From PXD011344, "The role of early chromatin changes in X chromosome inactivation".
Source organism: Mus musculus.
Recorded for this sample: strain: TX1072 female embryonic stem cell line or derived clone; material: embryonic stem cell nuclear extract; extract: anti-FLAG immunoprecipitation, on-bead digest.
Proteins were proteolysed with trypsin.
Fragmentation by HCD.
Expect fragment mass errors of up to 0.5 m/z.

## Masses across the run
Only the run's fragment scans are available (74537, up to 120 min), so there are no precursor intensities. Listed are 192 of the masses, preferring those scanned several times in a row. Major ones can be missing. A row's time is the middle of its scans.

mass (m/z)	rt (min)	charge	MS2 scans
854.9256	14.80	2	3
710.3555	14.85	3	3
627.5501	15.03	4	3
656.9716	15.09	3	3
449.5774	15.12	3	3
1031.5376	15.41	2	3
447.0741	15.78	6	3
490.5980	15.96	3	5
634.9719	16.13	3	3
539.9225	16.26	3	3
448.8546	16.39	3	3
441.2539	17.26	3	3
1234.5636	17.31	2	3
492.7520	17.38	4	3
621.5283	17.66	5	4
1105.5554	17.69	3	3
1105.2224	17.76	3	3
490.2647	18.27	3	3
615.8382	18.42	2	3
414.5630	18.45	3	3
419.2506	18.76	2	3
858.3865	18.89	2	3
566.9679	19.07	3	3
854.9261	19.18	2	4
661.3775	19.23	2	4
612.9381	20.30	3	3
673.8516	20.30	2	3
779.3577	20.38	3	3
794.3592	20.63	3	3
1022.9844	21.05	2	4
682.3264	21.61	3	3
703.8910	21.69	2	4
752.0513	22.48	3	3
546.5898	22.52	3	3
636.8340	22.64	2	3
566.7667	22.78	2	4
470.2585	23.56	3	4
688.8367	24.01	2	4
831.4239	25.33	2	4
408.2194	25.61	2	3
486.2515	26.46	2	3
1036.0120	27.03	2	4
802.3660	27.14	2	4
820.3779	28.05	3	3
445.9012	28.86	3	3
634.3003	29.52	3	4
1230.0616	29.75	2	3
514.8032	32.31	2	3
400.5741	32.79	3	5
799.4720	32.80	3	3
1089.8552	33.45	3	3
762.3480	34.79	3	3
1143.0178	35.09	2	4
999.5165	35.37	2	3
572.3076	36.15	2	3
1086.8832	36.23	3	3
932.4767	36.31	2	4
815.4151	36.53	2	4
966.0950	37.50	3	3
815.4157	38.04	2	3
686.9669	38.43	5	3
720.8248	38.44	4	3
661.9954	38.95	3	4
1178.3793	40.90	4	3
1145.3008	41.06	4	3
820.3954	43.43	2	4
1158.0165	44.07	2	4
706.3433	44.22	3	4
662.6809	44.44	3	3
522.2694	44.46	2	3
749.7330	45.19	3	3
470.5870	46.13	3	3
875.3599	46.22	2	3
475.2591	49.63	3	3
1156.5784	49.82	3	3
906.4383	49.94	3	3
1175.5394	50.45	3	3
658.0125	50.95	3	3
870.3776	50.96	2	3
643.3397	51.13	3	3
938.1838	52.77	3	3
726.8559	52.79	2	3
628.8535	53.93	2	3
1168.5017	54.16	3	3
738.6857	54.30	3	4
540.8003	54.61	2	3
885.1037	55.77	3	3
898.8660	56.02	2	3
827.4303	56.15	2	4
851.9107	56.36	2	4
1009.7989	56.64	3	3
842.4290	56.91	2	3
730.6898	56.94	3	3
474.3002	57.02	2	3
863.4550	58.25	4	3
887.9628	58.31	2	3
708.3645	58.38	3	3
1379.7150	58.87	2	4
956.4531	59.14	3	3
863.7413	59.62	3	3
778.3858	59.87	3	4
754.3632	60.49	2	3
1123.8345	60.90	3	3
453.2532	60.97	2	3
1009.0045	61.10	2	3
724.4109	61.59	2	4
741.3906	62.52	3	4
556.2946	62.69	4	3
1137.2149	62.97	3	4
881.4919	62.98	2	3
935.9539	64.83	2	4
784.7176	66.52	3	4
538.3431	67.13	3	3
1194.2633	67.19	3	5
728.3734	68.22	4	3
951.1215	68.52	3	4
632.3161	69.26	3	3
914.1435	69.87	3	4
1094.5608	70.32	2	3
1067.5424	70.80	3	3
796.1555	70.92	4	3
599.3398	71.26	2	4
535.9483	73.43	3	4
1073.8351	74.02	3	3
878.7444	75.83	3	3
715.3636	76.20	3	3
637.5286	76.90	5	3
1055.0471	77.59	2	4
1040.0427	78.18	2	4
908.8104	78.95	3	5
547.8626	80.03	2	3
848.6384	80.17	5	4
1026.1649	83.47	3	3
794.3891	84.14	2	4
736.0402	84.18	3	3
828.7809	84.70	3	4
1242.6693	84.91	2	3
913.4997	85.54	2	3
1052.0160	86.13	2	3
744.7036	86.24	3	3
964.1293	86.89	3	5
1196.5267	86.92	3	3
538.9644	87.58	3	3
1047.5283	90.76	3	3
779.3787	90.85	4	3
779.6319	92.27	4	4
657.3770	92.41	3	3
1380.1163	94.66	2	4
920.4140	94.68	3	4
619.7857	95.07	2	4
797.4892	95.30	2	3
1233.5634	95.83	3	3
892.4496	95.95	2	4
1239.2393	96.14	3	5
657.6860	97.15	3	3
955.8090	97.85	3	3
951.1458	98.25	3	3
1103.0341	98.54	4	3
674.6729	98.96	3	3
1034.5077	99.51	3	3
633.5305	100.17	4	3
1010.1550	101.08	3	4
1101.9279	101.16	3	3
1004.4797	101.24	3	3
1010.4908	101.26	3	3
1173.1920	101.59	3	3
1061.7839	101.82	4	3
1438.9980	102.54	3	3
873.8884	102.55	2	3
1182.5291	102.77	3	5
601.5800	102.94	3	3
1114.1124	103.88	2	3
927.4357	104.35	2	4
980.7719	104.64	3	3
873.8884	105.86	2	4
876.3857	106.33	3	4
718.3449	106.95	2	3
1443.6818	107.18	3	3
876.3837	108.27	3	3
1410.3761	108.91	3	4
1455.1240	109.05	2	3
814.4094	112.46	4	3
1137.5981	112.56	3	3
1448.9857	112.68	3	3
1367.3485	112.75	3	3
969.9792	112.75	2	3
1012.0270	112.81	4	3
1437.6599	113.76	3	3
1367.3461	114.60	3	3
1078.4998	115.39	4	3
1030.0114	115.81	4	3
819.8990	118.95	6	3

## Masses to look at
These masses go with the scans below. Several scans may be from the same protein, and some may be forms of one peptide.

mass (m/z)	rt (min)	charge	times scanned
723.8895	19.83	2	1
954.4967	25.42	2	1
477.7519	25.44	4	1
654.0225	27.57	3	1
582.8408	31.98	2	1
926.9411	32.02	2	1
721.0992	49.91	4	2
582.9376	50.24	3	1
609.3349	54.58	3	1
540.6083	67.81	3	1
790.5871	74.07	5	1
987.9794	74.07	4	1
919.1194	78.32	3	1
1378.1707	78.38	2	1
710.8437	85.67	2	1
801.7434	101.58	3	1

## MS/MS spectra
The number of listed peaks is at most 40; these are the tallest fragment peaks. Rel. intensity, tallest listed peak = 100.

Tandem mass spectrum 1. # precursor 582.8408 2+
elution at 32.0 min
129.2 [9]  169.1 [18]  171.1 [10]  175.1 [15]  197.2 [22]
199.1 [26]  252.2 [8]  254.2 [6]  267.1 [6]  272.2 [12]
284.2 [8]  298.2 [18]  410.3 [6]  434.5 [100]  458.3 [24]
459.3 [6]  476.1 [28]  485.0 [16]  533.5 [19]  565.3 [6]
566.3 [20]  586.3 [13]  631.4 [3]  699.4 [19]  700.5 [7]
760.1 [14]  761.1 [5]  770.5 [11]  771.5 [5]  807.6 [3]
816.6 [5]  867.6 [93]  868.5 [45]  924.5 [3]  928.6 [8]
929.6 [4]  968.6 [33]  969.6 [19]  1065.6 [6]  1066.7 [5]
Fragment matches: 175.1: y1 +R, 458.3: y4 +PVS, 586.3: y5 +Q, 699.4: y6 +L, 770.5: y7 +A, 867.6: y8 +P, 434.5: y8++, 968.6: y9 +T, 485.0: y9++, 1065.6: y10 +P, 533.5: y10++, 197.2: b2 +VP, 298.2: b3 +T, 169.1: a2, 459.3: y4 13C, 700.5: y6 13C, 771.5: y7 13C, 868.5: y8 13C, 969.6: y9 13C, 1066.7: y10 13C
Sequence: VPTPALQPVSR
Estimated confidence: 99%
From: Signal-induced proliferation-associated 1-like protein 2 (Sipa1l2, Q80TE4)

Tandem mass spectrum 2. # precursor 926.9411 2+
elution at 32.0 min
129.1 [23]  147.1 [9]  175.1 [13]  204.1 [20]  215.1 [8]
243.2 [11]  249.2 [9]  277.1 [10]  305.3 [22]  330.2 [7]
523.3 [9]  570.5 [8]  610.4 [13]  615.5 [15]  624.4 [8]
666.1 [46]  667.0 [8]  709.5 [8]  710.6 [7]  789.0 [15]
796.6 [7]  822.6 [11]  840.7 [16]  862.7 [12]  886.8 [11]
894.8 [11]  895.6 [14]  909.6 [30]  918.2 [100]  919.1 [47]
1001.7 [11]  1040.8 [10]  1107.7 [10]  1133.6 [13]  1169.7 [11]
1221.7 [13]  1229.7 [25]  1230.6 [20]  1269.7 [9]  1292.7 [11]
Fragment matches: 147.1: y1 +K, 204.1: y2 +G, 305.3: y3 +T, 1229.7: y12, 666.1: y13++ +T, 789.0: y15++ +MD, 862.7: y16++ +F, 277.1: b2 +EF, 523.3: b4 +MD, 624.4: b5 +T, 129.1: y1-H2O, 249.2: a2, 615.5: y12++ or b11-H2O++, 918.2: parent-H2O++, 1230.6: y12 13C
Sequence: EFMDTPGERSPSTLTGK
Estimated confidence: 90%
From: Signal-induced proliferation-associated 1-like protein 2 (Sipa1l2, Q80TE4)

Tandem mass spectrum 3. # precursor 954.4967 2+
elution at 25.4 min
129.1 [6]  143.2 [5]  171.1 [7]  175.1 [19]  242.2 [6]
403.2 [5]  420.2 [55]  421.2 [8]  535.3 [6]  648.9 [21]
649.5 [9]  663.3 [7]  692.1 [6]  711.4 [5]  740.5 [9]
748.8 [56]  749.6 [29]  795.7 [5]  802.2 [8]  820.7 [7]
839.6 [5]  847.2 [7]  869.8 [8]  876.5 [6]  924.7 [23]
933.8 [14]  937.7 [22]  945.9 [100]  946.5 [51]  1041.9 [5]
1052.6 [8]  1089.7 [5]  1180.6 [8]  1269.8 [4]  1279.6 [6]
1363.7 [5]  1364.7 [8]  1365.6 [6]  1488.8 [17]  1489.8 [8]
Fragment matches: 175.1: y1 +R, 420.2: y3 +NM, 663.3: y5 +QD, 648.9: y10++, 748.8: y12++ +AE, 171.1: b2 +AV, 711.4: b7, 839.6: b8 +Q, 1089.7: b10 +HL, 1488.8: b13 +RQD, 403.2: y3-NH3, 1052.6: y8-NH3, 1180.6: y9-NH3, 1279.6: y10-NH3, 143.2: a2, 945.9: parent-H2O++, 421.2: y3 13C, 1489.8: b13 13C
Sequence: AVLQAEVQHLRQDNMR
Estimated confidence: 99%
From: Signal-induced proliferation-associated 1-like protein 2 (Sipa1l2, Q80TE4)

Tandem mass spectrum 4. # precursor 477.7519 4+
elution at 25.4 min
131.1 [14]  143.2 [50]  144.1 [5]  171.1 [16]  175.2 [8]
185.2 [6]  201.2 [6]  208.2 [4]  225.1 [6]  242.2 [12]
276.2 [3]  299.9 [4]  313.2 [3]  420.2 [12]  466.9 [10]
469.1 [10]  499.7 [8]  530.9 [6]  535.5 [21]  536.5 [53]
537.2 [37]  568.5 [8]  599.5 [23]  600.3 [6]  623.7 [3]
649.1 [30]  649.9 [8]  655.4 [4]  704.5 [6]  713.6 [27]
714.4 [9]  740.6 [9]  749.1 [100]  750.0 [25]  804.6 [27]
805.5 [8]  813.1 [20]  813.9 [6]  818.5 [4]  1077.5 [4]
Same neutral mass as scan 3, at another charge and at about the same time. The peaks in common include that scan's b2, y1, y3, y10++ and y12++.
Fragment matches: 175.2: y1 +R, 420.2: y3 +NM, 466.9: y7++, 599.5: y9++ +QH, 649.1: y10++ +V, 713.6: y11++ +E, 749.1: y12++ +A, 499.7: y12+++, 813.1: y13++ +Q, 171.1: b2 +AV, 242.2: b5++ +LQA, 623.7: b11++, 704.5: y11-H2O++, 143.2: a2, 535.5: y8++ or y4, 536.5: b10-H2O++ or y13-H2O+++
Sequence: AVLQAEVQHLRQDNMR
Estimated confidence: 99%
From: Signal-induced proliferation-associated 1-like protein 2 (Sipa1l2, Q80TE4)

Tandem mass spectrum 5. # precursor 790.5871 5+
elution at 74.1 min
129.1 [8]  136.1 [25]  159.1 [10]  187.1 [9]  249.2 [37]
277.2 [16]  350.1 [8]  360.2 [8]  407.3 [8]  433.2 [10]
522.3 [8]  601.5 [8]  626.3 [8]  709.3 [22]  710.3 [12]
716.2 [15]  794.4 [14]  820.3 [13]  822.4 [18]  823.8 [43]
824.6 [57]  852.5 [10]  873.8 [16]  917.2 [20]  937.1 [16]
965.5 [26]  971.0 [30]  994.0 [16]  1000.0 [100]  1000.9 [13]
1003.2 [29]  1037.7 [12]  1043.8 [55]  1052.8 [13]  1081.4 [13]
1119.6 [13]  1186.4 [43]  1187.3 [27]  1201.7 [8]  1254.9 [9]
Fragment matches: 407.3: y3 +FLK, 522.3: y4 +D, 852.5: y7 +SKD, 965.5: y8 +L, 1201.7: y10 +HV, 601.5: y10++, 716.2: y12++ +TQ, 823.8: y14++ +SE, 917.2: y16++ +SV, 1003.2: y18++ +GD, 1052.8: y19++ +V, 1186.4: y22++ +PAV, 1254.9: y23++ +H, 937.1: y26+++ +ATQ, 1000.0: y28+++ +ST, 277.2: b2 +IY, 709.3: b6, 822.4: b7 +I, 129.1: y1-H2O, 249.2: a2, 794.4: a7, 136.1: imm Y, 710.3: b6 13C
Sequence: IYGEMDIMSTATQHPAVVGDSVSETQHVLSKDDFLK
Estimated confidence: 99%
From: Signal-induced proliferation-associated 1-like protein 2 (Sipa1l2, Q80TE4)

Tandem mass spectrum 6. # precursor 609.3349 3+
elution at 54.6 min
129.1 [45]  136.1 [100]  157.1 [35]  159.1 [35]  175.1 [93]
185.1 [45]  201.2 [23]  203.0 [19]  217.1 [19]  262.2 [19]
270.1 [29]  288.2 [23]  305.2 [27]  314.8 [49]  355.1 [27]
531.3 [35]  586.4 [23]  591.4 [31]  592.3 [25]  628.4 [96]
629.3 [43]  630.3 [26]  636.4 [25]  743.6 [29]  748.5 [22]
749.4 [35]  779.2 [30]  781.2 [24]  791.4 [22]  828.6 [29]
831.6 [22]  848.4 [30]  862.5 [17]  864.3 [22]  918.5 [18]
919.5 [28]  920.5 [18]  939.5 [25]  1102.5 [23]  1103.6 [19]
Fragment matches: 175.1: y1 +R, 288.2: y2 +L, 201.2: y3++ +L, 636.4: y10++, 743.6: y12++ +TL, 779.2: y13++ +A, 828.6: y14++ +V, 864.3: y15++ +A, 270.1: b3 +VAV, 157.1: y1-H2O
Sequence: VAVATLTHEQM[+15.9949]IDLLR
Estimated confidence: 90%
Other contenders: VAVVTLSHDQM[+15.9949]IDLLR, 5%
The fragments do not clearly separate these candidates.
From: Signal-induced proliferation-associated 1-like protein 2 (Sipa1l2, Q80TE4)

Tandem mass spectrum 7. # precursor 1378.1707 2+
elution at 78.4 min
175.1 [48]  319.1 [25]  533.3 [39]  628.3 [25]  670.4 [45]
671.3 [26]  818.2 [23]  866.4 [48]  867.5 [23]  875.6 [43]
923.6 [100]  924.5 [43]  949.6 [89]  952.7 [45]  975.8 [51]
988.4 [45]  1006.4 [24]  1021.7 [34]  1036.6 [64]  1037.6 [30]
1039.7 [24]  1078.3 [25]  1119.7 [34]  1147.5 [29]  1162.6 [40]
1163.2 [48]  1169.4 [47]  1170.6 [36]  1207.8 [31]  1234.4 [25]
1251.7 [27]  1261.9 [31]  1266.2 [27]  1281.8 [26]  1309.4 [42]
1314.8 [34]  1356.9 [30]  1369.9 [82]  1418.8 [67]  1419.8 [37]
Fragment matches: 175.1: y1 +R, 319.1: y3 +GS, 533.3: y5 +LT, 670.4: y6 +H, 866.4: y8 +PV, 923.6: y9 +G, 1036.6: y10 +L, 1418.8: y14, 875.6: y17++ +PCM, 1162.6: y23++, 1006.4: b11, 988.4: b11-H2O, 867.5: y8 13C, 924.5: y9 13C, 1037.6: y10 13C, 1419.8: y14 13C
Sequence: GASTDSGIDTTPCMPATILGPVHLTGSR
Estimated confidence: 90%
From: Signal-induced proliferation-associated 1-like protein 2 (Sipa1l2, Q80TE4)

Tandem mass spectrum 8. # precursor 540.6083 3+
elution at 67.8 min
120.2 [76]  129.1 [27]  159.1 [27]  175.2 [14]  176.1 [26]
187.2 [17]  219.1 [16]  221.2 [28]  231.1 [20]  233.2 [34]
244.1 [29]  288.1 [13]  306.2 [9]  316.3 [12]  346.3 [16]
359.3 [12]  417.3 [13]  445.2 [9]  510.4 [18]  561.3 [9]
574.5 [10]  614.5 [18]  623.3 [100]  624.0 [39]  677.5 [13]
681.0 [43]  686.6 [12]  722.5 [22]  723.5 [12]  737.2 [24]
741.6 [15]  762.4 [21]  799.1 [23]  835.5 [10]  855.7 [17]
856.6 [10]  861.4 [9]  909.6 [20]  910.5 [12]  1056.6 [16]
Fragment matches: 346.3: y3 +KKA, 574.5: y5 +ID, 762.4: y7 +ST, 909.6: y8 +F, 1056.6: y9 +F, 686.6: y11++ +EW, 737.2: y12++ +T, 677.5: y11-H2O++, 221.2: a2, 231.1: b2-H2O or y4++, 120.2: imm F, 159.1: imm W, 910.5: y8 13C
Sequence: FTEWFFSTIDKKA
Estimated confidence: 99%
From: Signal-induced proliferation-associated 1-like protein 2 (Sipa1l2, Q80TE4)

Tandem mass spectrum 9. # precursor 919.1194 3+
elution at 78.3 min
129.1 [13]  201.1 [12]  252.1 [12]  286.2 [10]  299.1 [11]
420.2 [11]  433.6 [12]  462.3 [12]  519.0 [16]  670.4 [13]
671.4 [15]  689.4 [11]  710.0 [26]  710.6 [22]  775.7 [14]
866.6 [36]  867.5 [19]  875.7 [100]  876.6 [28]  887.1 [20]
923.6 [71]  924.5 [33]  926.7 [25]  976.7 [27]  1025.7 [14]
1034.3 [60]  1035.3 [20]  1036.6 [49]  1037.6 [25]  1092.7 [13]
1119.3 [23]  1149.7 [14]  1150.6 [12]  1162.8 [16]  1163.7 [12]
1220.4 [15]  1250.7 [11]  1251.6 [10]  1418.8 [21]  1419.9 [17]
The same neutral mass as scan 7, at another charge and at about the same time. Recurring here: that scan's y6, y8, y9, y10, y14, y17++ and y23++.
Fragment matches: 420.2: y4, 670.4: y6 +HL, 866.6: y8 +PV, 923.6: y9 +G, 462.3: y9++, 1036.6: y10 +L, 519.0: y10++, 1149.7: y11 +I, 1250.7: y12 +T, 1418.8: y14 +PA, 710.0: y14++, 875.7: y17++ +PCM, 976.7: y19++ +TT, 1034.3: y20++ +D, 1119.3: y22++ +GI, 1162.8: y23++ +S, 1220.4: y24++ +D, 129.1: b2 +GA, 689.4: b8, 299.1: b4-H2O, 671.4: b8-H2O, 775.7: y15++ or y23+++, 867.5: y8 13C, 924.5: y9 13C, 1037.6: y10 13C, 1150.6: y11 13C, 1251.6: y12 13C, 1419.9: y14 13C
Sequence: GASTDSGIDTTPCMPATILGPVHLTGSR
Estimated confidence: 99%
From: Signal-induced proliferation-associated 1-like protein 2 (Sipa1l2, Q80TE4)

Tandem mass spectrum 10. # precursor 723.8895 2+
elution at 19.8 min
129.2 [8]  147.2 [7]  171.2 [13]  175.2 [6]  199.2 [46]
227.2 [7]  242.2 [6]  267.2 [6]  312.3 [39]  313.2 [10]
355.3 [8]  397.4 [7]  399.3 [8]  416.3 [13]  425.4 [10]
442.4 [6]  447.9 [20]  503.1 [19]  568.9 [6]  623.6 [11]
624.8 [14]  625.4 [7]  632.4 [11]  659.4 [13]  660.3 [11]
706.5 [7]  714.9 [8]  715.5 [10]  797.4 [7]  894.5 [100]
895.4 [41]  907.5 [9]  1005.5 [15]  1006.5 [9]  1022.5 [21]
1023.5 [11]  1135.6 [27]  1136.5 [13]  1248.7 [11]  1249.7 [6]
Fragment matches: 175.2: y1 +R, 416.3: y4 +GSP, 660.3: y6 +ED, 797.4: y7 +H, 894.5: y8 +P, 447.9: y8++, 1022.5: y9 +Q, 1135.6: y10 +I, 1248.7: y11 +I, 624.8: y11++, 199.2: b2 +VV, 312.3: b3 +I, 425.4: b4 +I, 1005.5: y9-NH3, 632.4: b6-H2O, 171.2: a2, 397.4: a4, 399.3: y4-NH3 or y7++, 714.9: parent-H2O++, 895.4: y8 13C, 1006.5: y9-NH3 13C, 1023.5: y9 13C, 1136.5: y10 13C, 1249.7: y11 13C
Sequence: VVIIQPHEDGSPR
Estimated confidence: 99%
From: Signal-induced proliferation-associated 1-like protein 2 (Sipa1l2, Q80TE4)

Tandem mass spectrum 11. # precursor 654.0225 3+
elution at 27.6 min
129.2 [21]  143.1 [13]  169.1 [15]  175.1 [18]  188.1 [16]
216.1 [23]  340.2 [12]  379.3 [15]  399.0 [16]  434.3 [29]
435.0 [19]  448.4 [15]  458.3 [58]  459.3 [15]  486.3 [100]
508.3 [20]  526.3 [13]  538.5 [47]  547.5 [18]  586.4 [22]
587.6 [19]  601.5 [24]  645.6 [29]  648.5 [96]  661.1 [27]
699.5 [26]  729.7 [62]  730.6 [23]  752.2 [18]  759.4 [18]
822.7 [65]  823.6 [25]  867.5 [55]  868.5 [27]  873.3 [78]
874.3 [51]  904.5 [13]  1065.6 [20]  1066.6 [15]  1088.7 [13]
Compared with scan 1, this peptide measures about 795.38 Da heavier. The peaks in common include scan 1's y1, y4, y5, y6, y8, y8++ and y10.
Fragment matches: 175.1: y1 +R, 458.3: y4 +PVS, 586.4: y5 +Q, 699.5: y6 +L, 867.5: y8 +PA, 434.3: y8++, 1065.6: y10 +PT, 661.1: y12++ +RV, 729.7: y13++ +H, 822.7: y14++ +W, 873.3: y15++ +T, 216.1: b2 +NT, 399.0: b6++, 448.4: b7++ +V, 547.5: b9++ +PT, 752.2: b13++, 538.5: b9-H2O++, 188.1: a2, 486.3: b4-NH3 or y13+++, 459.3: y4 13C, 868.5: y8 13C, 1066.6: y10 13C
Sequence: NTTWHRVPTPALQPVSR
Estimated confidence: 99%
From: Signal-induced proliferation-associated 1-like protein 2 (Sipa1l2, Q80TE4)

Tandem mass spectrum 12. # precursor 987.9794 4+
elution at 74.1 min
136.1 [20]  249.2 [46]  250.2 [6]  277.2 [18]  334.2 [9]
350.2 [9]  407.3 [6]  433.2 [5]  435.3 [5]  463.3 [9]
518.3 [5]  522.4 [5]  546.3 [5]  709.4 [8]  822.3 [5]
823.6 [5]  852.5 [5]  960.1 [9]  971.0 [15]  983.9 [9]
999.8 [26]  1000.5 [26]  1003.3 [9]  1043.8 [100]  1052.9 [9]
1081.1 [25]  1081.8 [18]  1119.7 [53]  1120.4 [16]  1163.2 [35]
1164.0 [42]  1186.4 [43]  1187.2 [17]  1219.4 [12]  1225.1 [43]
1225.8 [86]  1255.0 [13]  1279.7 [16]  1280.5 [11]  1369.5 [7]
Same neutral mass as scan 5, in a different charge state and at about the same time. The peaks in common include scan 5's y3, y4, y7, y18++, y19++, y22++, y23++ and y28+++.
Fragment matches: 407.3: y3 +FLK, 522.4: y4 +D, 852.5: y7 +SKD, 1003.3: y18++, 1052.9: y19++ +V, 1186.4: y22++ +PAV, 1255.0: y23++ +H, 1369.5: y25++ +TQ, 999.8: y28+++ +STA, 1081.1: y30+++ +IM, 1119.7: y31+++ +D, 1163.2: y32+++ +M, 1225.1: y34+++ +GE, 1279.7: y35+++ +Y, 277.2: b2 +IY, 334.2: b3 +G, 463.3: b4 +E, 709.4: b6 +MD, 822.3: b7 +I, 249.2: a2, 435.3: a4, 983.9: parent-H2O++++, 136.1: imm Y
Sequence: IYGEMDIMSTATQHPAVVGDSVSETQHVLSKDDFLK
Estimated confidence: 90%
From: Signal-induced proliferation-associated 1-like protein 2 (Sipa1l2, Q80TE4)

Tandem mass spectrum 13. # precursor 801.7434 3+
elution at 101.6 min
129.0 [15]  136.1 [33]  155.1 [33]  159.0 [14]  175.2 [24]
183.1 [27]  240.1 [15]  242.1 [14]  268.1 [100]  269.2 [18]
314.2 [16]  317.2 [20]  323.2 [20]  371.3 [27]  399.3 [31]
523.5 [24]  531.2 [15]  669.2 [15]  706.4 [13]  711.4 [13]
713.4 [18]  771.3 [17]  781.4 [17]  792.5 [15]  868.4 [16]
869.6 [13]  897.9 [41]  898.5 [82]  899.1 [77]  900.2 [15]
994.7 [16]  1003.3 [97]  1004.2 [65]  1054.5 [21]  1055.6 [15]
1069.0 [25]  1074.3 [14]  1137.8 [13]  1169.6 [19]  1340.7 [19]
Fragment matches: 175.2: y1 +R, 317.2: y3 +AA, 531.2: y5 +VD, 323.2: y6++ +L, 781.4: y7 +H, 868.4: y8 +S, 1054.5: y9 +W, 1169.6: y10 +D, 897.9: y17++, 1003.3: y19++ +PL, 669.2: y19+++, 1069.0: y20++ +M, 155.1: b2 +PG, 268.1: b3 +L, 399.3: b4 +M, 706.4: b7 +PLP, 240.1: a3, 371.3: a4, 159.0: imm W, 1055.6: y9 13C
Sequence: PGLMPLPDTAAGLDWSHLVDAAR
Estimated confidence: 99%
From: Signal-induced proliferation-associated 1-like protein 2 (Sipa1l2, Q80TE4)

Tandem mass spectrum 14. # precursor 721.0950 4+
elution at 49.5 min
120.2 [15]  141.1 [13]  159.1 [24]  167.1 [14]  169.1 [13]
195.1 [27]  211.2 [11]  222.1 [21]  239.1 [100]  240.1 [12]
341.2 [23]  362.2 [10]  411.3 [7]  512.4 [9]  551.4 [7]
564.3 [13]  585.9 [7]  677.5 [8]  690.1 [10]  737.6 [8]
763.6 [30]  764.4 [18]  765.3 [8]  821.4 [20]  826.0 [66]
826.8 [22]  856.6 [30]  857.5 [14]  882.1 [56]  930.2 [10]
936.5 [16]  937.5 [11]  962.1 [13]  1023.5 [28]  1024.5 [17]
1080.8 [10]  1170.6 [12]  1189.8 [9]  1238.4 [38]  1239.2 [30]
Fragment matches: 362.2: y3 +KSK, 564.3: y5 +SD, 677.5: y6 +L, 764.4: y7 +S, 821.4: y8 +G, 411.3: y8++, 936.5: y9 +D, 1023.5: y10 +S, 512.4: y10++, 1170.6: y11 +F, 585.9: y11++, 1080.8: y19++, 1189.8: y21++ +SM, 1238.4: y22++ +P, 826.0: y22+++, 882.1: y24+++ +PA, 239.1: b2 +TH, 169.1: b3++ +P, 690.1: b13++, 763.6: b14++ +F, 856.6: b15++ +W, 930.2: b16++ +F, 222.1: b2-NH3, 211.2: a2, 159.1: imm W, 765.3: y7 13C, 937.5: y9 13C, 1024.5: y10 13C
Sequence: THPAPSMGSLRNEFWFSDGSLSDKSK
Estimated confidence: 99%
From: Signal-induced proliferation-associated 1-like protein 2 (Sipa1l2, Q80TE4)

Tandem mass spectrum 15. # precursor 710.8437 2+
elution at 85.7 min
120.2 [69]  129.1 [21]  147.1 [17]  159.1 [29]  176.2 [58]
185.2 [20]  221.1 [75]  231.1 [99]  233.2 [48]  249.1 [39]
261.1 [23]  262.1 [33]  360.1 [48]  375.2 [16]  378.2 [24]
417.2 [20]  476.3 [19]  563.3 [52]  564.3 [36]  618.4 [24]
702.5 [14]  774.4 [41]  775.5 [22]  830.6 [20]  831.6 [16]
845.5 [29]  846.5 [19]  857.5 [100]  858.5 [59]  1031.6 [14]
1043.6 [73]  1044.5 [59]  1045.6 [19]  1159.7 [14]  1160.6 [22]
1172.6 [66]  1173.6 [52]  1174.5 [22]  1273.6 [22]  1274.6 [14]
Relative to scan 8, the neutral mass is about 199.13 Da lighter. Shifted by that mass: scan 8's y3 to 147.1 (y1 here), y5 to 375.2 (y3 here), y7 to 563.3 (y5 here), y9 to 857.5 (y7 here).
Fragment matches: 147.1: y1 +K, 262.1: y2 +D, 375.2: y3 +I, 476.3: y4 +T, 563.3: y5 +S, 857.5: y7 +FF, 1043.6: y8 +W, 1172.6: y9 +E, 1273.6: y10 +T, 249.1: b2 +FT, 378.2: b3 +E, 1159.7: b9, 129.1: y1-H2O, 231.1: b2-H2O, 360.1: b3-H2O, 221.1: a2, 159.1: imm W, 1044.5: y8 13C, 1173.6: y9 13C
Sequence: FTEWFFSTIDK
Estimated confidence: 99%
From: Signal-induced proliferation-associated 1-like protein 2 (Sipa1l2, Q80TE4)

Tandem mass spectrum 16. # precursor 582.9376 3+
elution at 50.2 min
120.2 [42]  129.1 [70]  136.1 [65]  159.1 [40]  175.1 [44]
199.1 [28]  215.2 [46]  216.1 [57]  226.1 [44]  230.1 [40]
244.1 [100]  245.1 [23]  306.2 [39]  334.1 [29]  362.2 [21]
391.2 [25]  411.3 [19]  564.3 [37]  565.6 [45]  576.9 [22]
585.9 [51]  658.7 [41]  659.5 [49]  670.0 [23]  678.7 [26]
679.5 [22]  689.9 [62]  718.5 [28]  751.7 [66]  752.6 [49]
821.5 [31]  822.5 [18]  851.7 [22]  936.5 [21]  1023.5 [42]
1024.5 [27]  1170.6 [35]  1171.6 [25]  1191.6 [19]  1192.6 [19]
Compared with scan 14, the neutral mass is about 1134.56 Da lighter. Recurring here: that scan's y3, y5, y8, y8++, y9, y10, y11 and y11++.
Fragment matches: 362.2: y3 +KSK, 564.3: y5 +SD, 821.5: y8 +GSL, 411.3: y8++, 936.5: y9 +D, 1023.5: y10 +S, 1170.6: y11 +F, 585.9: y11++, 678.7: y12++ +W, 244.1: b2 +NE, 391.2: b3 +F, 129.1: y1-H2O, 670.0: y12-H2O++, 226.1: b2-H2O, 216.1: a2, 120.2: imm F, 159.1: imm W, 822.5: y8 13C, 1024.5: y10 13C, 1171.6: y11 13C
Sequence: NEFWFSDGSLSDKSK
Estimated confidence: 99%
From: Signal-induced proliferation-associated 1-like protein 2 (Sipa1l2, Q80TE4)

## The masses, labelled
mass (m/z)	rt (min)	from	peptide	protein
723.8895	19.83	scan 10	VVIIQPHEDGSPR	Sipa1l2
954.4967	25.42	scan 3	AVLQAEVQHLRQDNMR	Sipa1l2
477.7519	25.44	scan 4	AVLQAEVQHLRQDNMR	Sipa1l2
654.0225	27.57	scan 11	NTTWHRVPTPALQPVSR	Sipa1l2
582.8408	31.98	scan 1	VPTPALQPVSR	Sipa1l2
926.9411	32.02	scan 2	EFMDTPGERSPSTLTGK	Sipa1l2
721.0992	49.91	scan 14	THPAPSMGSLRNEFWFSDGSLSDKSK	Sipa1l2
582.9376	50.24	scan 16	NEFWFSDGSLSDKSK	Sipa1l2
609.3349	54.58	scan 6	VAVATLTHEQM[+15.9949]IDLLR	Sipa1l2
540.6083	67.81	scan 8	FTEWFFSTIDKKA	Sipa1l2
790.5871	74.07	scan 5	IYGEMDIMSTATQHPAVVGDSVSETQHVLSKDDFLK	Sipa1l2
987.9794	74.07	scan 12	IYGEMDIMSTATQHPAVVGDSVSETQHVLSKDDFLK	Sipa1l2
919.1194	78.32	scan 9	GASTDSGIDTTPCMPATILGPVHLTGSR	Sipa1l2
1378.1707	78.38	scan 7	GASTDSGIDTTPCMPATILGPVHLTGSR	Sipa1l2
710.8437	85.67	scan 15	FTEWFFSTIDK	Sipa1l2
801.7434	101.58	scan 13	PGLMPLPDTAAGLDWSHLVDAAR	Sipa1l2

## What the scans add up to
- Scans 1, 2, 3, 4, 5, 6, 7, 8, 9, 10, 11, 12, 13, 14, 15 and 16: 13 peptides of Signal-induced proliferation-associated 1-like protein 2 (Sipa1l2, Q80TE4). These scans cover residues 998-1013, 1020-1032, 1064-1080, 1261-1288, 1420-1455, 1533-1558, 1562-1584, 1641-1657, 1680-1695 and 1710-1722 of its 1722 residues.